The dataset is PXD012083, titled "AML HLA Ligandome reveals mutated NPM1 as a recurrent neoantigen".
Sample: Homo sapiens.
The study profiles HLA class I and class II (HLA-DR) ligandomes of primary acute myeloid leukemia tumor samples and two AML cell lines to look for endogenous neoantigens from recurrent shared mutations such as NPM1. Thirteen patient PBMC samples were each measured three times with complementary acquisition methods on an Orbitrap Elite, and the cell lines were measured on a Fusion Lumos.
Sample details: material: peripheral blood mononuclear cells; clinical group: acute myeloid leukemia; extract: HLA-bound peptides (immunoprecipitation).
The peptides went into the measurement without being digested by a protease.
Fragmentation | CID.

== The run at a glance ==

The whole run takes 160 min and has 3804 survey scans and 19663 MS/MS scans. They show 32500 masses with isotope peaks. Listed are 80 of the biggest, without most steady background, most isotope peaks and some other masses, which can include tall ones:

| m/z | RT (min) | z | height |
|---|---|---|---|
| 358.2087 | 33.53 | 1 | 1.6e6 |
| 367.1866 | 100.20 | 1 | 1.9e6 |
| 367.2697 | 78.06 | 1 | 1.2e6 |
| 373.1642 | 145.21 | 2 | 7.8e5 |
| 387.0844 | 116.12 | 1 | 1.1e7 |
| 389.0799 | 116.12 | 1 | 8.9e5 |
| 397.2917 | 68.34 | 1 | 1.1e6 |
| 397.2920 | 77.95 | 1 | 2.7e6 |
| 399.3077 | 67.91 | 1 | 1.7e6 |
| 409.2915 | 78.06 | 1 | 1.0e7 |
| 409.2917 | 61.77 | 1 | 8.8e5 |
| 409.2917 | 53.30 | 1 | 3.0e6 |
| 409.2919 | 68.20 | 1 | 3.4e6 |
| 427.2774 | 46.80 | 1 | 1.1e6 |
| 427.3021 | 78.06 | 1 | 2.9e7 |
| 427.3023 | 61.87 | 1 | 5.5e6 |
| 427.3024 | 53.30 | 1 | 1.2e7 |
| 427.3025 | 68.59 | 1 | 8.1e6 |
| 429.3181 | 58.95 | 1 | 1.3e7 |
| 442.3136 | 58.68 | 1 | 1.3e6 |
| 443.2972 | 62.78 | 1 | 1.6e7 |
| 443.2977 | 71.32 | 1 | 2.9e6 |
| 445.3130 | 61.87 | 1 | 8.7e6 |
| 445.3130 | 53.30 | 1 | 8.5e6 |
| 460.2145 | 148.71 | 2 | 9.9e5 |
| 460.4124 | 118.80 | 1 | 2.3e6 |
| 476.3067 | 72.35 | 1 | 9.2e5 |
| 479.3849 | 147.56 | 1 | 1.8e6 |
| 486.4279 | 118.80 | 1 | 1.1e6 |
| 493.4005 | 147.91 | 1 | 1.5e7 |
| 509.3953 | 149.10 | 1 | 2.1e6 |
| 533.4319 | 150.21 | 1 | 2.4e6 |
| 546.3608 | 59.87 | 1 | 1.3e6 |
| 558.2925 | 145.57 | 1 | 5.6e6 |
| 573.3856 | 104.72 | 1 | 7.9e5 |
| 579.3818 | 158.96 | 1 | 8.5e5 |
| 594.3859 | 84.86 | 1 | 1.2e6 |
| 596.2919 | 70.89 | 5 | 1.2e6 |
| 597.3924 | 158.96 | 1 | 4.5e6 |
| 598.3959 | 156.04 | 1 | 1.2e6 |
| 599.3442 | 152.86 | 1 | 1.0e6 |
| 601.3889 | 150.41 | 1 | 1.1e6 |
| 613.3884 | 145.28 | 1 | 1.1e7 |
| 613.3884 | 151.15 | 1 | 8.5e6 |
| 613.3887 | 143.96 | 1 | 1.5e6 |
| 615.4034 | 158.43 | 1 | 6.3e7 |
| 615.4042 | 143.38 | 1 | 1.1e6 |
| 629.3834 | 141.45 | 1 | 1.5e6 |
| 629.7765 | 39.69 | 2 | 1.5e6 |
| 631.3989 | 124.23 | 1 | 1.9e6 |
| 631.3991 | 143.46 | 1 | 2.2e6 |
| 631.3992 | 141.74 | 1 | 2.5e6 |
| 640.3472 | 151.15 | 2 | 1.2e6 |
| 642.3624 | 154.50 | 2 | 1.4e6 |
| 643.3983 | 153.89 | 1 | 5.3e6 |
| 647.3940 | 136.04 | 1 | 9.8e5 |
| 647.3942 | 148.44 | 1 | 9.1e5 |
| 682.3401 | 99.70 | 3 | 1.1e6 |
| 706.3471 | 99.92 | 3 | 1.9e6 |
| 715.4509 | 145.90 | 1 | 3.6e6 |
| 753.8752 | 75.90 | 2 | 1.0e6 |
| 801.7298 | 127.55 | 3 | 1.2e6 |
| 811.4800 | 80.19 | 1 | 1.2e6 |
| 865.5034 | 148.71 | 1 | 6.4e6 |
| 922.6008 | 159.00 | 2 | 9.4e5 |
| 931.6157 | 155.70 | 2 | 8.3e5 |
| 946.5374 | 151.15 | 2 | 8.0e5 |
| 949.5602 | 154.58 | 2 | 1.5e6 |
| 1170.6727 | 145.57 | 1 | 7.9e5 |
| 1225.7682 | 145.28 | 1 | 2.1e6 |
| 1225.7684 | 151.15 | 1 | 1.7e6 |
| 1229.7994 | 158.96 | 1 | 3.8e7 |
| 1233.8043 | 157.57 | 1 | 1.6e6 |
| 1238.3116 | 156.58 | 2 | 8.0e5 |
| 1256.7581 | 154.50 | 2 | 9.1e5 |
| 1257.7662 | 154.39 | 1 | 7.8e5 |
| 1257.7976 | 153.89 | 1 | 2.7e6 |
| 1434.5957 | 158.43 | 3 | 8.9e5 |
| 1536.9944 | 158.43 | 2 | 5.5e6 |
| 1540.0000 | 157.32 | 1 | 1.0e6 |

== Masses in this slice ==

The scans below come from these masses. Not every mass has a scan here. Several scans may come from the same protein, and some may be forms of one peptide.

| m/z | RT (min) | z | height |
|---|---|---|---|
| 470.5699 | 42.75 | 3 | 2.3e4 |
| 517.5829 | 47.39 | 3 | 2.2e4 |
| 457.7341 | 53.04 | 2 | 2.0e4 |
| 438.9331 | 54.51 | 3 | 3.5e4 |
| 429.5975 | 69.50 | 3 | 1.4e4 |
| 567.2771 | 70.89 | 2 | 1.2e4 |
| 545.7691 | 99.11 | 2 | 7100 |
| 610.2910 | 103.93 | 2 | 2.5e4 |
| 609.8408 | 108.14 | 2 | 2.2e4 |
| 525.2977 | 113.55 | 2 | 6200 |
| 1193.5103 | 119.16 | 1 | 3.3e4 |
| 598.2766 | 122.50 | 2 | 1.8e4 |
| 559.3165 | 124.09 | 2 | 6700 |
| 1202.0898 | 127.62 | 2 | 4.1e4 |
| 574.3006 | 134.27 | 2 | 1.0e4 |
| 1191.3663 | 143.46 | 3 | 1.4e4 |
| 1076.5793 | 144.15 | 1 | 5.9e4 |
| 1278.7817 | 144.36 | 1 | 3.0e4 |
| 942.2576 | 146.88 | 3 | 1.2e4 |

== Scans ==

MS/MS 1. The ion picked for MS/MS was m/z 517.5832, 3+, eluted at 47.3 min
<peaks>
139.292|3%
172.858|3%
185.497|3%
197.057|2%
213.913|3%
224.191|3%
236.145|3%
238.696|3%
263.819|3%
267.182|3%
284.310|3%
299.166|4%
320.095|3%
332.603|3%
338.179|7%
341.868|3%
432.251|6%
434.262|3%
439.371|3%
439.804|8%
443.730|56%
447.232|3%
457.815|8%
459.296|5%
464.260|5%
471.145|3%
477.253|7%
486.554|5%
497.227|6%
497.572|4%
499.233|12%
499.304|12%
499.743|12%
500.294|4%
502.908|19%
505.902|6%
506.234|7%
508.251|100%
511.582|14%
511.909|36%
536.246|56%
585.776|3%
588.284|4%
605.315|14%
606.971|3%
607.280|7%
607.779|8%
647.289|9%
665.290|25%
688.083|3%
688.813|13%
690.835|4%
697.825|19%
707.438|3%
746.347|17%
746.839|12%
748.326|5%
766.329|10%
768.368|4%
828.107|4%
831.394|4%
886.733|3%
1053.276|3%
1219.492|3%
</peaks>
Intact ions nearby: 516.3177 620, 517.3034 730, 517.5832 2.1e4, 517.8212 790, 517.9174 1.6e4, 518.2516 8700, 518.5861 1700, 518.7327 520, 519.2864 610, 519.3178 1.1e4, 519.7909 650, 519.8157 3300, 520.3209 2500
Assignments:
y2 338.179
y6^2 443.730
y7^2 508.251
y9^2 647.289
y10^2 697.825
b4 536.246
b5 665.290
b6 766.329
b9^2 607.280
b10^2 688.813
y3-NH3 477.253
y4-NH3 605.315
y5-NH3 768.368
y7-NH3^2 499.743
b6-H2O 748.326
precursor-H2O^3 511.582
precursor-NH3^3 511.909
b9^2 13C 607.779
Best hit: RTYDETYQRYR
Chance of being right: 99%
Protein: Protein phosphatase 1 regulatory subunit 12A (PPP1R12A, O14974)

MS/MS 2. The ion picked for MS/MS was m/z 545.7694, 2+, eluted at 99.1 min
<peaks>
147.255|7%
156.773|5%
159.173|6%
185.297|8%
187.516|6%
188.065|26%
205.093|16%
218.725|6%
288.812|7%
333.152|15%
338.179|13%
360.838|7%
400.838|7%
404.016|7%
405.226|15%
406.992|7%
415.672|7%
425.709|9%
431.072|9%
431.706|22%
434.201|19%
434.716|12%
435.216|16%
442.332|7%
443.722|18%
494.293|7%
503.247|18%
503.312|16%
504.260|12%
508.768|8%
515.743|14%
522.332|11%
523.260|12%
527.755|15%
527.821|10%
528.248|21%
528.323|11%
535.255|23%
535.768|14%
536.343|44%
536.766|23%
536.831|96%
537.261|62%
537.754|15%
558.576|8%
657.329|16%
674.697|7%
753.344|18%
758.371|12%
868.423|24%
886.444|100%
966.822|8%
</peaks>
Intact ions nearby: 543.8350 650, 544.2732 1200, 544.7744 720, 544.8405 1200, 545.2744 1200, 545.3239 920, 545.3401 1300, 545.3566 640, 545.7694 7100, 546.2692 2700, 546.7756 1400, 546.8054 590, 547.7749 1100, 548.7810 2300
Assignments:
y1 205.093
y2 333.152
y3 434.201
y4 535.255
y6 753.344
b3 338.179
b6 657.329
b7 758.371
b8 886.444
b8^2 443.722
b8-H2O 868.423
b8-H2O^2 434.716
b8-NH3^2 435.216
precursor-H2O^2 536.766
precursor-NH3^2 537.261
Best hit: TVHFATTQW
Chance of being right: 99%
Protein: Protein Jumonji (JARID2, Q92833)

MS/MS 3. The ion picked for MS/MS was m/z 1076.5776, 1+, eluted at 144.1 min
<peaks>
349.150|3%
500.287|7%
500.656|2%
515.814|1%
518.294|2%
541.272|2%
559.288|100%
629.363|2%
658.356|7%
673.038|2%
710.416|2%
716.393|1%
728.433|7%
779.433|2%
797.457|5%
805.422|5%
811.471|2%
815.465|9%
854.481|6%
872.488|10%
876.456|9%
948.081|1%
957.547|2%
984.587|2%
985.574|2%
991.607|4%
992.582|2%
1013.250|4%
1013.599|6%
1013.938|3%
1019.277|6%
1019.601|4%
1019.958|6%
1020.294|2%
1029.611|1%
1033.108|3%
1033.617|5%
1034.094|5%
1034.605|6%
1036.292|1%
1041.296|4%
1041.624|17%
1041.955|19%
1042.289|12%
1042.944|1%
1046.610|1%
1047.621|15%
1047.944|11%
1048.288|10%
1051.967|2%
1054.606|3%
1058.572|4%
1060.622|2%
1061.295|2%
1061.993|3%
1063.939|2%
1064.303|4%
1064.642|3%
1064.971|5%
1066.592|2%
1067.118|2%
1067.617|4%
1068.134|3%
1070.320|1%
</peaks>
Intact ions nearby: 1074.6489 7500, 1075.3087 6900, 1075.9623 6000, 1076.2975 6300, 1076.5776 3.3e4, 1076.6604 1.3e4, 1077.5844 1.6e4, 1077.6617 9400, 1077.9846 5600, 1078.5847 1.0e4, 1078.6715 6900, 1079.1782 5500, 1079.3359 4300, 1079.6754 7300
Assignments:
y3 349.150
y5 559.288
y6 658.356
y7 805.422
y8 876.456
b5 518.294
b7 728.433
b8 815.465
b9 872.488
y5-H2O 541.272
b5-H2O 500.287
b7-H2O 710.416
b8-H2O 797.457
b9-H2O 854.481
precursor-H2O 1058.572
Best hit: TVAFVPISGW
Chance of being right: 99%
Protein: Elongation factor 1-alpha 1 (EEF1A1, P68104) (or a close relative)

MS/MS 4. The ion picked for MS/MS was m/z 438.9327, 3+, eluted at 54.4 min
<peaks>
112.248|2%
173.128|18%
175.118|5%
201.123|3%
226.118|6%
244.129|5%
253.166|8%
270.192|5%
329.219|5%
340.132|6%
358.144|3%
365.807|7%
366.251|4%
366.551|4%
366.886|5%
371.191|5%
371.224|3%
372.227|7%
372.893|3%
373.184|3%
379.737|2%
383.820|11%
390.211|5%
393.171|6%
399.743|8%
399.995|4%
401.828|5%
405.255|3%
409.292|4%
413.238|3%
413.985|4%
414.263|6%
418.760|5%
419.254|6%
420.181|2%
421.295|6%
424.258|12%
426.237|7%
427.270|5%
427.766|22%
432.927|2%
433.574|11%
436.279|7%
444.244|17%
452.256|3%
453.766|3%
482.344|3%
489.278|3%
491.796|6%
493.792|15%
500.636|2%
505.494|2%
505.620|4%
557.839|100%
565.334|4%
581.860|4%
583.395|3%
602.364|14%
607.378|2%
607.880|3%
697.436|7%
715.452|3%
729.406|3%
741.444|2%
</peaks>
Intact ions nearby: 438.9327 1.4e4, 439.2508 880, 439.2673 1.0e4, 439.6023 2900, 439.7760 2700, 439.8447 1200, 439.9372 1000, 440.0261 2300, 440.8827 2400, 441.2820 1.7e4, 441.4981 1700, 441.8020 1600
Assignments:
y1 175.118
y3 390.211
y4 489.278
y5 602.364
y6^2 379.737
y7^2 436.279
y8^2 493.792
y9^2 557.839
y9^3 372.227
y10^2 607.378
b2 201.123
b3 329.219
b4 444.244
y3-NH3 373.184
y6-NH3 741.444
y6-NH3^2 371.224
y7-H2O^2 427.270
y7-NH3^2 427.766
b4-H2O 426.237
a2 173.128
precursor-H2O^3 432.927
int. KD 244.129
int. LR 270.192
int. LRLV 482.344
y10^2 13C 607.880
Best hit: TVKDLRLVTNR
Chance of being right: 99%
Protein: Spliceosome associated factor 3, U4/U6 recycling protein (SART3, Q15020)

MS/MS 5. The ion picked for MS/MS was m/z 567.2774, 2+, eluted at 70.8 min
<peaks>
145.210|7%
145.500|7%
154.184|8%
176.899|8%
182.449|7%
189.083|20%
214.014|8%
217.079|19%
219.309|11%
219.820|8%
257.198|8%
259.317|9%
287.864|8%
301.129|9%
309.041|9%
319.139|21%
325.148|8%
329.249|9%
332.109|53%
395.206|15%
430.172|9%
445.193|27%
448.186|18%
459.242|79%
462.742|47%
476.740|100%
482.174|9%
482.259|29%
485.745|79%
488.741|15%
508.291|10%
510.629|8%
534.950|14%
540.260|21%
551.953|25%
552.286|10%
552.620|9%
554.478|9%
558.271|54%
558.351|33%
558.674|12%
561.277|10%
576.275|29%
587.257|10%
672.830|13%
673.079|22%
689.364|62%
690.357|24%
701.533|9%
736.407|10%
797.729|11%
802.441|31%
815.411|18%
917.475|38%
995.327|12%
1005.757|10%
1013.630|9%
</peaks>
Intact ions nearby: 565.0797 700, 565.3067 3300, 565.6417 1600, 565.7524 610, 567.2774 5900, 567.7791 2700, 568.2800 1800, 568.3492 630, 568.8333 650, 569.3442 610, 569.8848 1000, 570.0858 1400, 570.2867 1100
Assignments:
y2 319.139
y3 448.186
y4 576.275
y5 689.364
y6 802.441
y7 917.475
y7^2 459.242
b2 217.079
b3 332.109
b4 445.193
b5 558.271
b7 815.411
b8^2 476.740
y2-H2O 301.129
y3-H2O 430.172
b5-H2O 540.260
int. KEH 395.206
int. LKEH 508.291
Best hit: SEDLLKEHY
Chance of being right: 99%
Protein: Nucleoside diphosphate kinase A (NME1, P15531)

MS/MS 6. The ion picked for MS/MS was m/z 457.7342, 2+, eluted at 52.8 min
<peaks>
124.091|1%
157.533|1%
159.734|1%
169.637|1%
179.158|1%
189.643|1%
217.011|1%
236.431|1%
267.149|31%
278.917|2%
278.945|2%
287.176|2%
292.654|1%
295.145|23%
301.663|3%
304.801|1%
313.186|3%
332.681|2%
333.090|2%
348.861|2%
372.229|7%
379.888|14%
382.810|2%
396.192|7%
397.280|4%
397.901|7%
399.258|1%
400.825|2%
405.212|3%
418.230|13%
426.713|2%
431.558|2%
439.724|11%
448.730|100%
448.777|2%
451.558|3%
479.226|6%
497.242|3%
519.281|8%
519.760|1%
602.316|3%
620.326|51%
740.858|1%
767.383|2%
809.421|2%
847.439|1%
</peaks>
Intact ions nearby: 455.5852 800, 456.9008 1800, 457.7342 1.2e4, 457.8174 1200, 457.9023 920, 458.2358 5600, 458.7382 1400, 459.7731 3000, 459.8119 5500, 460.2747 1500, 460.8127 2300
Assignments:
y4 418.230
y5 519.281
y6 620.326
b2 295.145
b3 396.192
b4 497.242
b7 809.421
b7^2 405.212
y6-H2O 602.316
y6-H2O^2 301.663
b4-H2O 479.226
a2 267.149
precursor-H2O^2 448.730
int. PSK 313.186
Best hit: FFTTPSKS
Chance of being right: 90%
Protein: Ribosomal L1 domain-containing protein 1 (RSL1D1, O76021)

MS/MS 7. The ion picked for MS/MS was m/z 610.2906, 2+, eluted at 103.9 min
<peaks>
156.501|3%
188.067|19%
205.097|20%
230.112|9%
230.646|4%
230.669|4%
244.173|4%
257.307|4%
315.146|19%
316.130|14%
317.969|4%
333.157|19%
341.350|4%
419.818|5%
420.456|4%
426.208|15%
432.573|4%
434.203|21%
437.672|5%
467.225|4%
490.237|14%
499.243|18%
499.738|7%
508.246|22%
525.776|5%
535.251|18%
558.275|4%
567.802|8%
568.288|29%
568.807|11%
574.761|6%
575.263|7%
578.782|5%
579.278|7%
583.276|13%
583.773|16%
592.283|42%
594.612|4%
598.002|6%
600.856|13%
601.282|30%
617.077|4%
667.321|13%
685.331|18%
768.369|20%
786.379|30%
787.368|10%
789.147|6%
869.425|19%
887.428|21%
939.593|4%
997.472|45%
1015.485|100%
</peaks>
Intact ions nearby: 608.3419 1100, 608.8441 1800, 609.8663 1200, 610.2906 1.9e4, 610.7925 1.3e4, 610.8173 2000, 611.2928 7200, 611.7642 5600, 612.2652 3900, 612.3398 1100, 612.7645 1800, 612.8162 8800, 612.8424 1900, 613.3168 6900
Compared with scan 2, the neutral mass is about 129.04 Da heavier. The peaks in common include scan 2's y1, y2, y3 and y4. Shifted by that mass, divided by the ion's charge: scan 2's b3 to 467.225 (b4 here), b6 to 786.379 (b7 here), b7 to 887.428 (b8 here), b8 to 1015.485 (b9 here), b8^2 to 508.246 (b9^2 here).
Assignments:
y1 205.097
y2 333.157
y3 434.203
y4 535.251
b4 467.225
b6 685.331
b7 786.379
b8 887.428
b9 1015.485
b9^2 508.246
y2-H2O 315.146
y2-NH3 316.130
b6-H2O 667.321
b7-H2O 768.369
b9-H2O 997.472
b9-H2O^2 499.243
b9-NH3^2 499.738
precursor-H2O^2 601.282
int. TQ 230.112
Best hit: ETVHFATTQW
Chance of being right: 99%
Protein: Protein Jumonji (JARID2, Q92833)

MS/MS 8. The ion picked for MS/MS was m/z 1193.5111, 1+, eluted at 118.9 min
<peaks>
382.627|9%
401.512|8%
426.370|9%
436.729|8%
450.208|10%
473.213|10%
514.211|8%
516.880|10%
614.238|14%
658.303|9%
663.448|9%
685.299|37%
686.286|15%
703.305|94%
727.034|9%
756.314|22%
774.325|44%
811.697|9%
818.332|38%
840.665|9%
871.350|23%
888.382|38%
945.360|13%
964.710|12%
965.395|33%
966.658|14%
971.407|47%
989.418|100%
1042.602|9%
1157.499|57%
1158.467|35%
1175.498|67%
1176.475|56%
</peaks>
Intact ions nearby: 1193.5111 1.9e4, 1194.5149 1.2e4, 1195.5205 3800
Assignments:
y7 818.332
y8 965.395
b6 703.305
b7 774.325
b8 888.382
b9 989.418
y4-H2O 473.213
y6-H2O 685.299
y6-NH3 686.286
b7-H2O 756.314
b8-NH3 871.350
b9-H2O 971.407
precursor-H2O 1175.498
precursor-NH3 1176.475
Best hit: EVFDPDANTW
Chance of being right: 99%
Protein: Kelch-like protein 20 (KLHL20, Q9Y2M5)

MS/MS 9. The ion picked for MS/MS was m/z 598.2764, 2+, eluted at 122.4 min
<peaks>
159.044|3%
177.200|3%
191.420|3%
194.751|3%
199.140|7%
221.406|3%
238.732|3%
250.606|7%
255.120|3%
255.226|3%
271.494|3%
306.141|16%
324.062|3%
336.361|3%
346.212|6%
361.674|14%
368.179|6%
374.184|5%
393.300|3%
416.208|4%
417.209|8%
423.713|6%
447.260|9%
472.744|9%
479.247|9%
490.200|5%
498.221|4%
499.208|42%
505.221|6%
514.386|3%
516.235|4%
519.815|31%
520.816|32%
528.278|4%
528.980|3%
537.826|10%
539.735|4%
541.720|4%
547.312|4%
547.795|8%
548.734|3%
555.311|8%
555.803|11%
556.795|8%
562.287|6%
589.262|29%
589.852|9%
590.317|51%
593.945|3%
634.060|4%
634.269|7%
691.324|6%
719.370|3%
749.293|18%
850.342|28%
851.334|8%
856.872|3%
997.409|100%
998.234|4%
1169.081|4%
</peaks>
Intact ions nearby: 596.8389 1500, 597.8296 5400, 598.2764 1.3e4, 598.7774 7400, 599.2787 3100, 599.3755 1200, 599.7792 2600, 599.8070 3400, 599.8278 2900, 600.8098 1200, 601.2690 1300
Assignments:
y3 374.184
y4 505.221
y5 634.269
y6 749.293
y7 850.342
y8 997.409
y8^2 499.208
y9^2 548.734
b3 346.212
b4 447.260
b5 562.287
b6 691.324
y8-H2O^2 490.200
y9-H2O^2 539.735
Best hit: VVFTDEMAHF
Chance of being right: 99%
Protein: Catalase (CAT, P04040)

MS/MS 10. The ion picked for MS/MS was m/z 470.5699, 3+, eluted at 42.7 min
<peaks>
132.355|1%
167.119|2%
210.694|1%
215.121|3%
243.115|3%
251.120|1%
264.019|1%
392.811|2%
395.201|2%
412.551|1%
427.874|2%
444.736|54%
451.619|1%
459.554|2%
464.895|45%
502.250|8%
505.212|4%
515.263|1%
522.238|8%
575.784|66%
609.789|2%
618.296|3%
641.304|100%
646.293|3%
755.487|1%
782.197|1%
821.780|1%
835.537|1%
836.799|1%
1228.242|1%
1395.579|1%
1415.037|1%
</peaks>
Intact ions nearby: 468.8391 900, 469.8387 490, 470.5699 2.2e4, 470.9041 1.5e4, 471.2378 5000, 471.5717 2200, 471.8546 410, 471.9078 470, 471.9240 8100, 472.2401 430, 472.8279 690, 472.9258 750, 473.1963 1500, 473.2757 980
Assignments:
y7^2 395.201
y8^2 444.736
y9^2 502.250
y10^2 575.784
y11^2 641.304
y11^3 427.874
b4 522.238
b11^2 618.296
b2-NH3 243.115
b4-NH3 505.212
precursor-NH3^3 464.895
Best hit: KMFDVGGQRSER
Chance of being right: 99%
Protein: Guanine nucleotide-binding protein G(i) subunit alpha-2 (GNAI2, P04899) (or a close relative)

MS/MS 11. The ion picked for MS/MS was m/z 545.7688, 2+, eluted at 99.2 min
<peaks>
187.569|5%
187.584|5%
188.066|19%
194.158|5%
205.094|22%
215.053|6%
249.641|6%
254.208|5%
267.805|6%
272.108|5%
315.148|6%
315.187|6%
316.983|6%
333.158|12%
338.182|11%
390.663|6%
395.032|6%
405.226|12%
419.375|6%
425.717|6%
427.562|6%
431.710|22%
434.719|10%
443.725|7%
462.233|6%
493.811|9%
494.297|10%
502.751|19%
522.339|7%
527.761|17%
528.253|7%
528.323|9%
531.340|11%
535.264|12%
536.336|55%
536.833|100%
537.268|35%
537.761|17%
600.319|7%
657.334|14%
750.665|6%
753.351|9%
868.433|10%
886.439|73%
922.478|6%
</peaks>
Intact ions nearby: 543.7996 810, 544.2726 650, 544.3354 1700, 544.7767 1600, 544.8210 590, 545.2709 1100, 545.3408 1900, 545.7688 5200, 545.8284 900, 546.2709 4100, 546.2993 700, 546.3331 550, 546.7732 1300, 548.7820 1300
The same precursor as scan 2 and at about the same time. The peaks in common include that scan's b3, b6, b8, b8^2, y1, y2 and y6.
Assignments:
y1 205.094
y2 333.158
y6 753.351
b3 338.182
b6 657.334
b8 886.439
b8^2 443.725
b8-H2O 868.433
b8-H2O^2 434.719
Best hit: TVHFATTQW
Chance of being right: 95%
Protein: Protein Jumonji (JARID2, Q92833)

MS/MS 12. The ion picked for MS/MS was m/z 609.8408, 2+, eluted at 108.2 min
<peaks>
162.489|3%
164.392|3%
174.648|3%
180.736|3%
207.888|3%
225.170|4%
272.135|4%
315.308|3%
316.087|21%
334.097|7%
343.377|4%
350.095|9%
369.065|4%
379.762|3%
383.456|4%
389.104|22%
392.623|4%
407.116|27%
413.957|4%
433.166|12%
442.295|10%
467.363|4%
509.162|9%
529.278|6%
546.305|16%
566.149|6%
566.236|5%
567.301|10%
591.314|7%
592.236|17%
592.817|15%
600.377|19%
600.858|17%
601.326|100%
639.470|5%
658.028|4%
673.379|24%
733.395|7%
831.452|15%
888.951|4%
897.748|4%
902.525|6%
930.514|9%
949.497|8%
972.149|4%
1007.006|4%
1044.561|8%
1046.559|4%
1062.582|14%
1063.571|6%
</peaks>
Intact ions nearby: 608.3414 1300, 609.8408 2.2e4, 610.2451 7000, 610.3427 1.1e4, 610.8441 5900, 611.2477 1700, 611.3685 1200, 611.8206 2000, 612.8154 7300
Assignments:
y5 673.379
y7 949.497
y8 1062.582
b4 546.305
b6 831.452
b7 930.514
b8 1044.561
y2-NH3 272.135
b4-NH3 529.278
a7 902.525
precursor-NH3^2 601.326
Best hit: RLFEWVVNR
Chance of being right: 99%
Protein: Unconventional myosin-Ig (MYO1G, B0I1T2)

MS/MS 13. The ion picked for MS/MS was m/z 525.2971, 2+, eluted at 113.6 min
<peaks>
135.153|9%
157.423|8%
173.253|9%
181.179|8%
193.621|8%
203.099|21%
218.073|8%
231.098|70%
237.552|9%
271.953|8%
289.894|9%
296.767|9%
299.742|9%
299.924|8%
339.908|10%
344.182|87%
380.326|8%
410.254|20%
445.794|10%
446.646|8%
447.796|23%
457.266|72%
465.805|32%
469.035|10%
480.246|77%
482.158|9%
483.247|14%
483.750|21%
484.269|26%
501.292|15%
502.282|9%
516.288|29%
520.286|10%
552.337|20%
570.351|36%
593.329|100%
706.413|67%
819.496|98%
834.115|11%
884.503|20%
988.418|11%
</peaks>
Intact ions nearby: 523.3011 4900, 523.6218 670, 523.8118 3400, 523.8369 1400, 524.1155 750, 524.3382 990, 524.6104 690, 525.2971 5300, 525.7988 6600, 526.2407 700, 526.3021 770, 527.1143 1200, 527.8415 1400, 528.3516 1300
Assignments:
y4 480.246
y5 593.329
y6 706.413
y7 819.496
y7^2 410.254
b2 231.098
b3 344.182
b4 457.266
b5 570.351
b8 884.503
b5-H2O 552.337
precursor-H2O^2 516.288
Best hit: TELLLKEGF
Chance of being right: 99%
Protein: Staphylococcal nuclease domain-containing protein 1 (SND1, Q7KZF4)

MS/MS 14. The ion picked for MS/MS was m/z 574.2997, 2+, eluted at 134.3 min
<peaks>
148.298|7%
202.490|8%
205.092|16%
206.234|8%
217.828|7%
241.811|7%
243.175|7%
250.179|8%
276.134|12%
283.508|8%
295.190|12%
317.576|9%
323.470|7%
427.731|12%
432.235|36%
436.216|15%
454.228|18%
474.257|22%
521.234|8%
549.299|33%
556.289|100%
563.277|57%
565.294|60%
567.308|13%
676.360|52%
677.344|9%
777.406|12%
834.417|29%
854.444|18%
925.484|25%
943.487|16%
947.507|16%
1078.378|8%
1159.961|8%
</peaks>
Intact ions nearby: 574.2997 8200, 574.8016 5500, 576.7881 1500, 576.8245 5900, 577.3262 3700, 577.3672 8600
Assignments:
y2 276.134
y3 432.235
y4 563.277
y5 676.360
y6 777.406
y7 834.417
y8 947.507
y8^2 474.257
b9 943.487
b5-H2O 454.228
b6-H2O 567.308
b8-H2O 854.444
b8-H2O^2 427.731
b9-H2O 925.484
precursor-H2O^2 565.294
Best hit: EALGTLMRAW
Chance of being right: 99%
Protein: D-3-phosphoglycerate dehydrogenase (PHGDH, O43175)

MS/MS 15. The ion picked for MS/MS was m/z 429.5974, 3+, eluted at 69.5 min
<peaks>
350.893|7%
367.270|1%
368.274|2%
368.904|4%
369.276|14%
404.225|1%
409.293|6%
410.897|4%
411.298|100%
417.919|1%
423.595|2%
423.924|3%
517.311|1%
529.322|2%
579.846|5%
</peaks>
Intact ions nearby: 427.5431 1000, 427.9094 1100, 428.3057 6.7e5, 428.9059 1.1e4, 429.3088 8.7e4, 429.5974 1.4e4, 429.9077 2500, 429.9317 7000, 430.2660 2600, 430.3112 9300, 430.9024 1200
Assignments:
y3 404.225
y4 517.311
y9^2 529.322
y10^2 579.846
precursor-H2O^3 423.595
precursor-NH3^3 423.924
Best hit: KTLLDKALTQR
Chance of being right: 90%
Protein: Anaphase-promoting complex subunit 7 (ANAPC7, Q9UJX3)

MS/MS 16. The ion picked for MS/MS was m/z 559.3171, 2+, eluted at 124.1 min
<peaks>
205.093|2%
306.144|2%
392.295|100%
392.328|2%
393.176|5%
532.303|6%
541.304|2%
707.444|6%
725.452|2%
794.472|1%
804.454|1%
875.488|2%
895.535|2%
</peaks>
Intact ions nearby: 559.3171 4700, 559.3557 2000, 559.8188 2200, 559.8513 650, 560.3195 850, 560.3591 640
Assignments:
y1 205.093
y2 306.144
y3 393.176
y7 804.454
y8 875.488
b7 725.452
b7-H2O 707.444
b8-H2O 794.472
b9-H2O 895.535
Best hit: ELAGKILSTW
Chance of being right: 99%
Protein: Glycerol-3-phosphate acyltransferase 3 (GPAT3, Q53EU6)

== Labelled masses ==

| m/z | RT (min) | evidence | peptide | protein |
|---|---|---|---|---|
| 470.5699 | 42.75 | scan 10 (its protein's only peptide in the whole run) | KMFDVGGQRSER | GNAI2 (or a close relative) (rests on one peptide) |
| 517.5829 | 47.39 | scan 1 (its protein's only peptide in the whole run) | RTYDETYQRYR | PPP1R12A (rests on one peptide) |
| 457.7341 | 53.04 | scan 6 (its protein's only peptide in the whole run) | FFTTPSKS | RSL1D1 (rests on one peptide) |
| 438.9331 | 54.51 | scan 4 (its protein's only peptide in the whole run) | TVKDLRLVTNR | SART3 (rests on one peptide) |
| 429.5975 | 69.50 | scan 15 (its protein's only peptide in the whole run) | KTLLDKALTQR | ANAPC7 (rests on one peptide) |
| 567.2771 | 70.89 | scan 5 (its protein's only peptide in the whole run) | SEDLLKEHY | NME1 (rests on one peptide) |
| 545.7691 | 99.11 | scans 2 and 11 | TVHFATTQW | JARID2 |
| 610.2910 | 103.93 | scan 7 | ETVHFATTQW | JARID2 |
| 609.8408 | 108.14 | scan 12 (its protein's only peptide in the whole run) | RLFEWVVNR | MYO1G (rests on one peptide) |
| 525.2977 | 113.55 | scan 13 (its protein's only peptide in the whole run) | TELLLKEGF | SND1 (rests on one peptide) |
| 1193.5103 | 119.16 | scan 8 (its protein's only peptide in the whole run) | EVFDPDANTW | KLHL20 (rests on one peptide) |
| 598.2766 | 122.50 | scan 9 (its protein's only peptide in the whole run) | VVFTDEMAHF | CAT (rests on one peptide) |
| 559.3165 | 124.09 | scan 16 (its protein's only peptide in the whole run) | ELAGKILSTW | GPAT3 (rests on one peptide) |
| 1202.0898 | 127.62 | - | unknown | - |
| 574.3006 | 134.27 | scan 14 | EALGTLMRAW | PHGDH |
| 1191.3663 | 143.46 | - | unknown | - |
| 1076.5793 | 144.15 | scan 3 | TVAFVPISGW | EEF1A1 (or a close relative) |
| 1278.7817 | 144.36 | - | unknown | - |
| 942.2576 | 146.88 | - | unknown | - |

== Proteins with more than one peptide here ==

- Scans 2, 7 and 11: 2 peptides of Protein Jumonji (JARID2, Q92833). These scans cover residues 1027-1036 of its 1246 residues.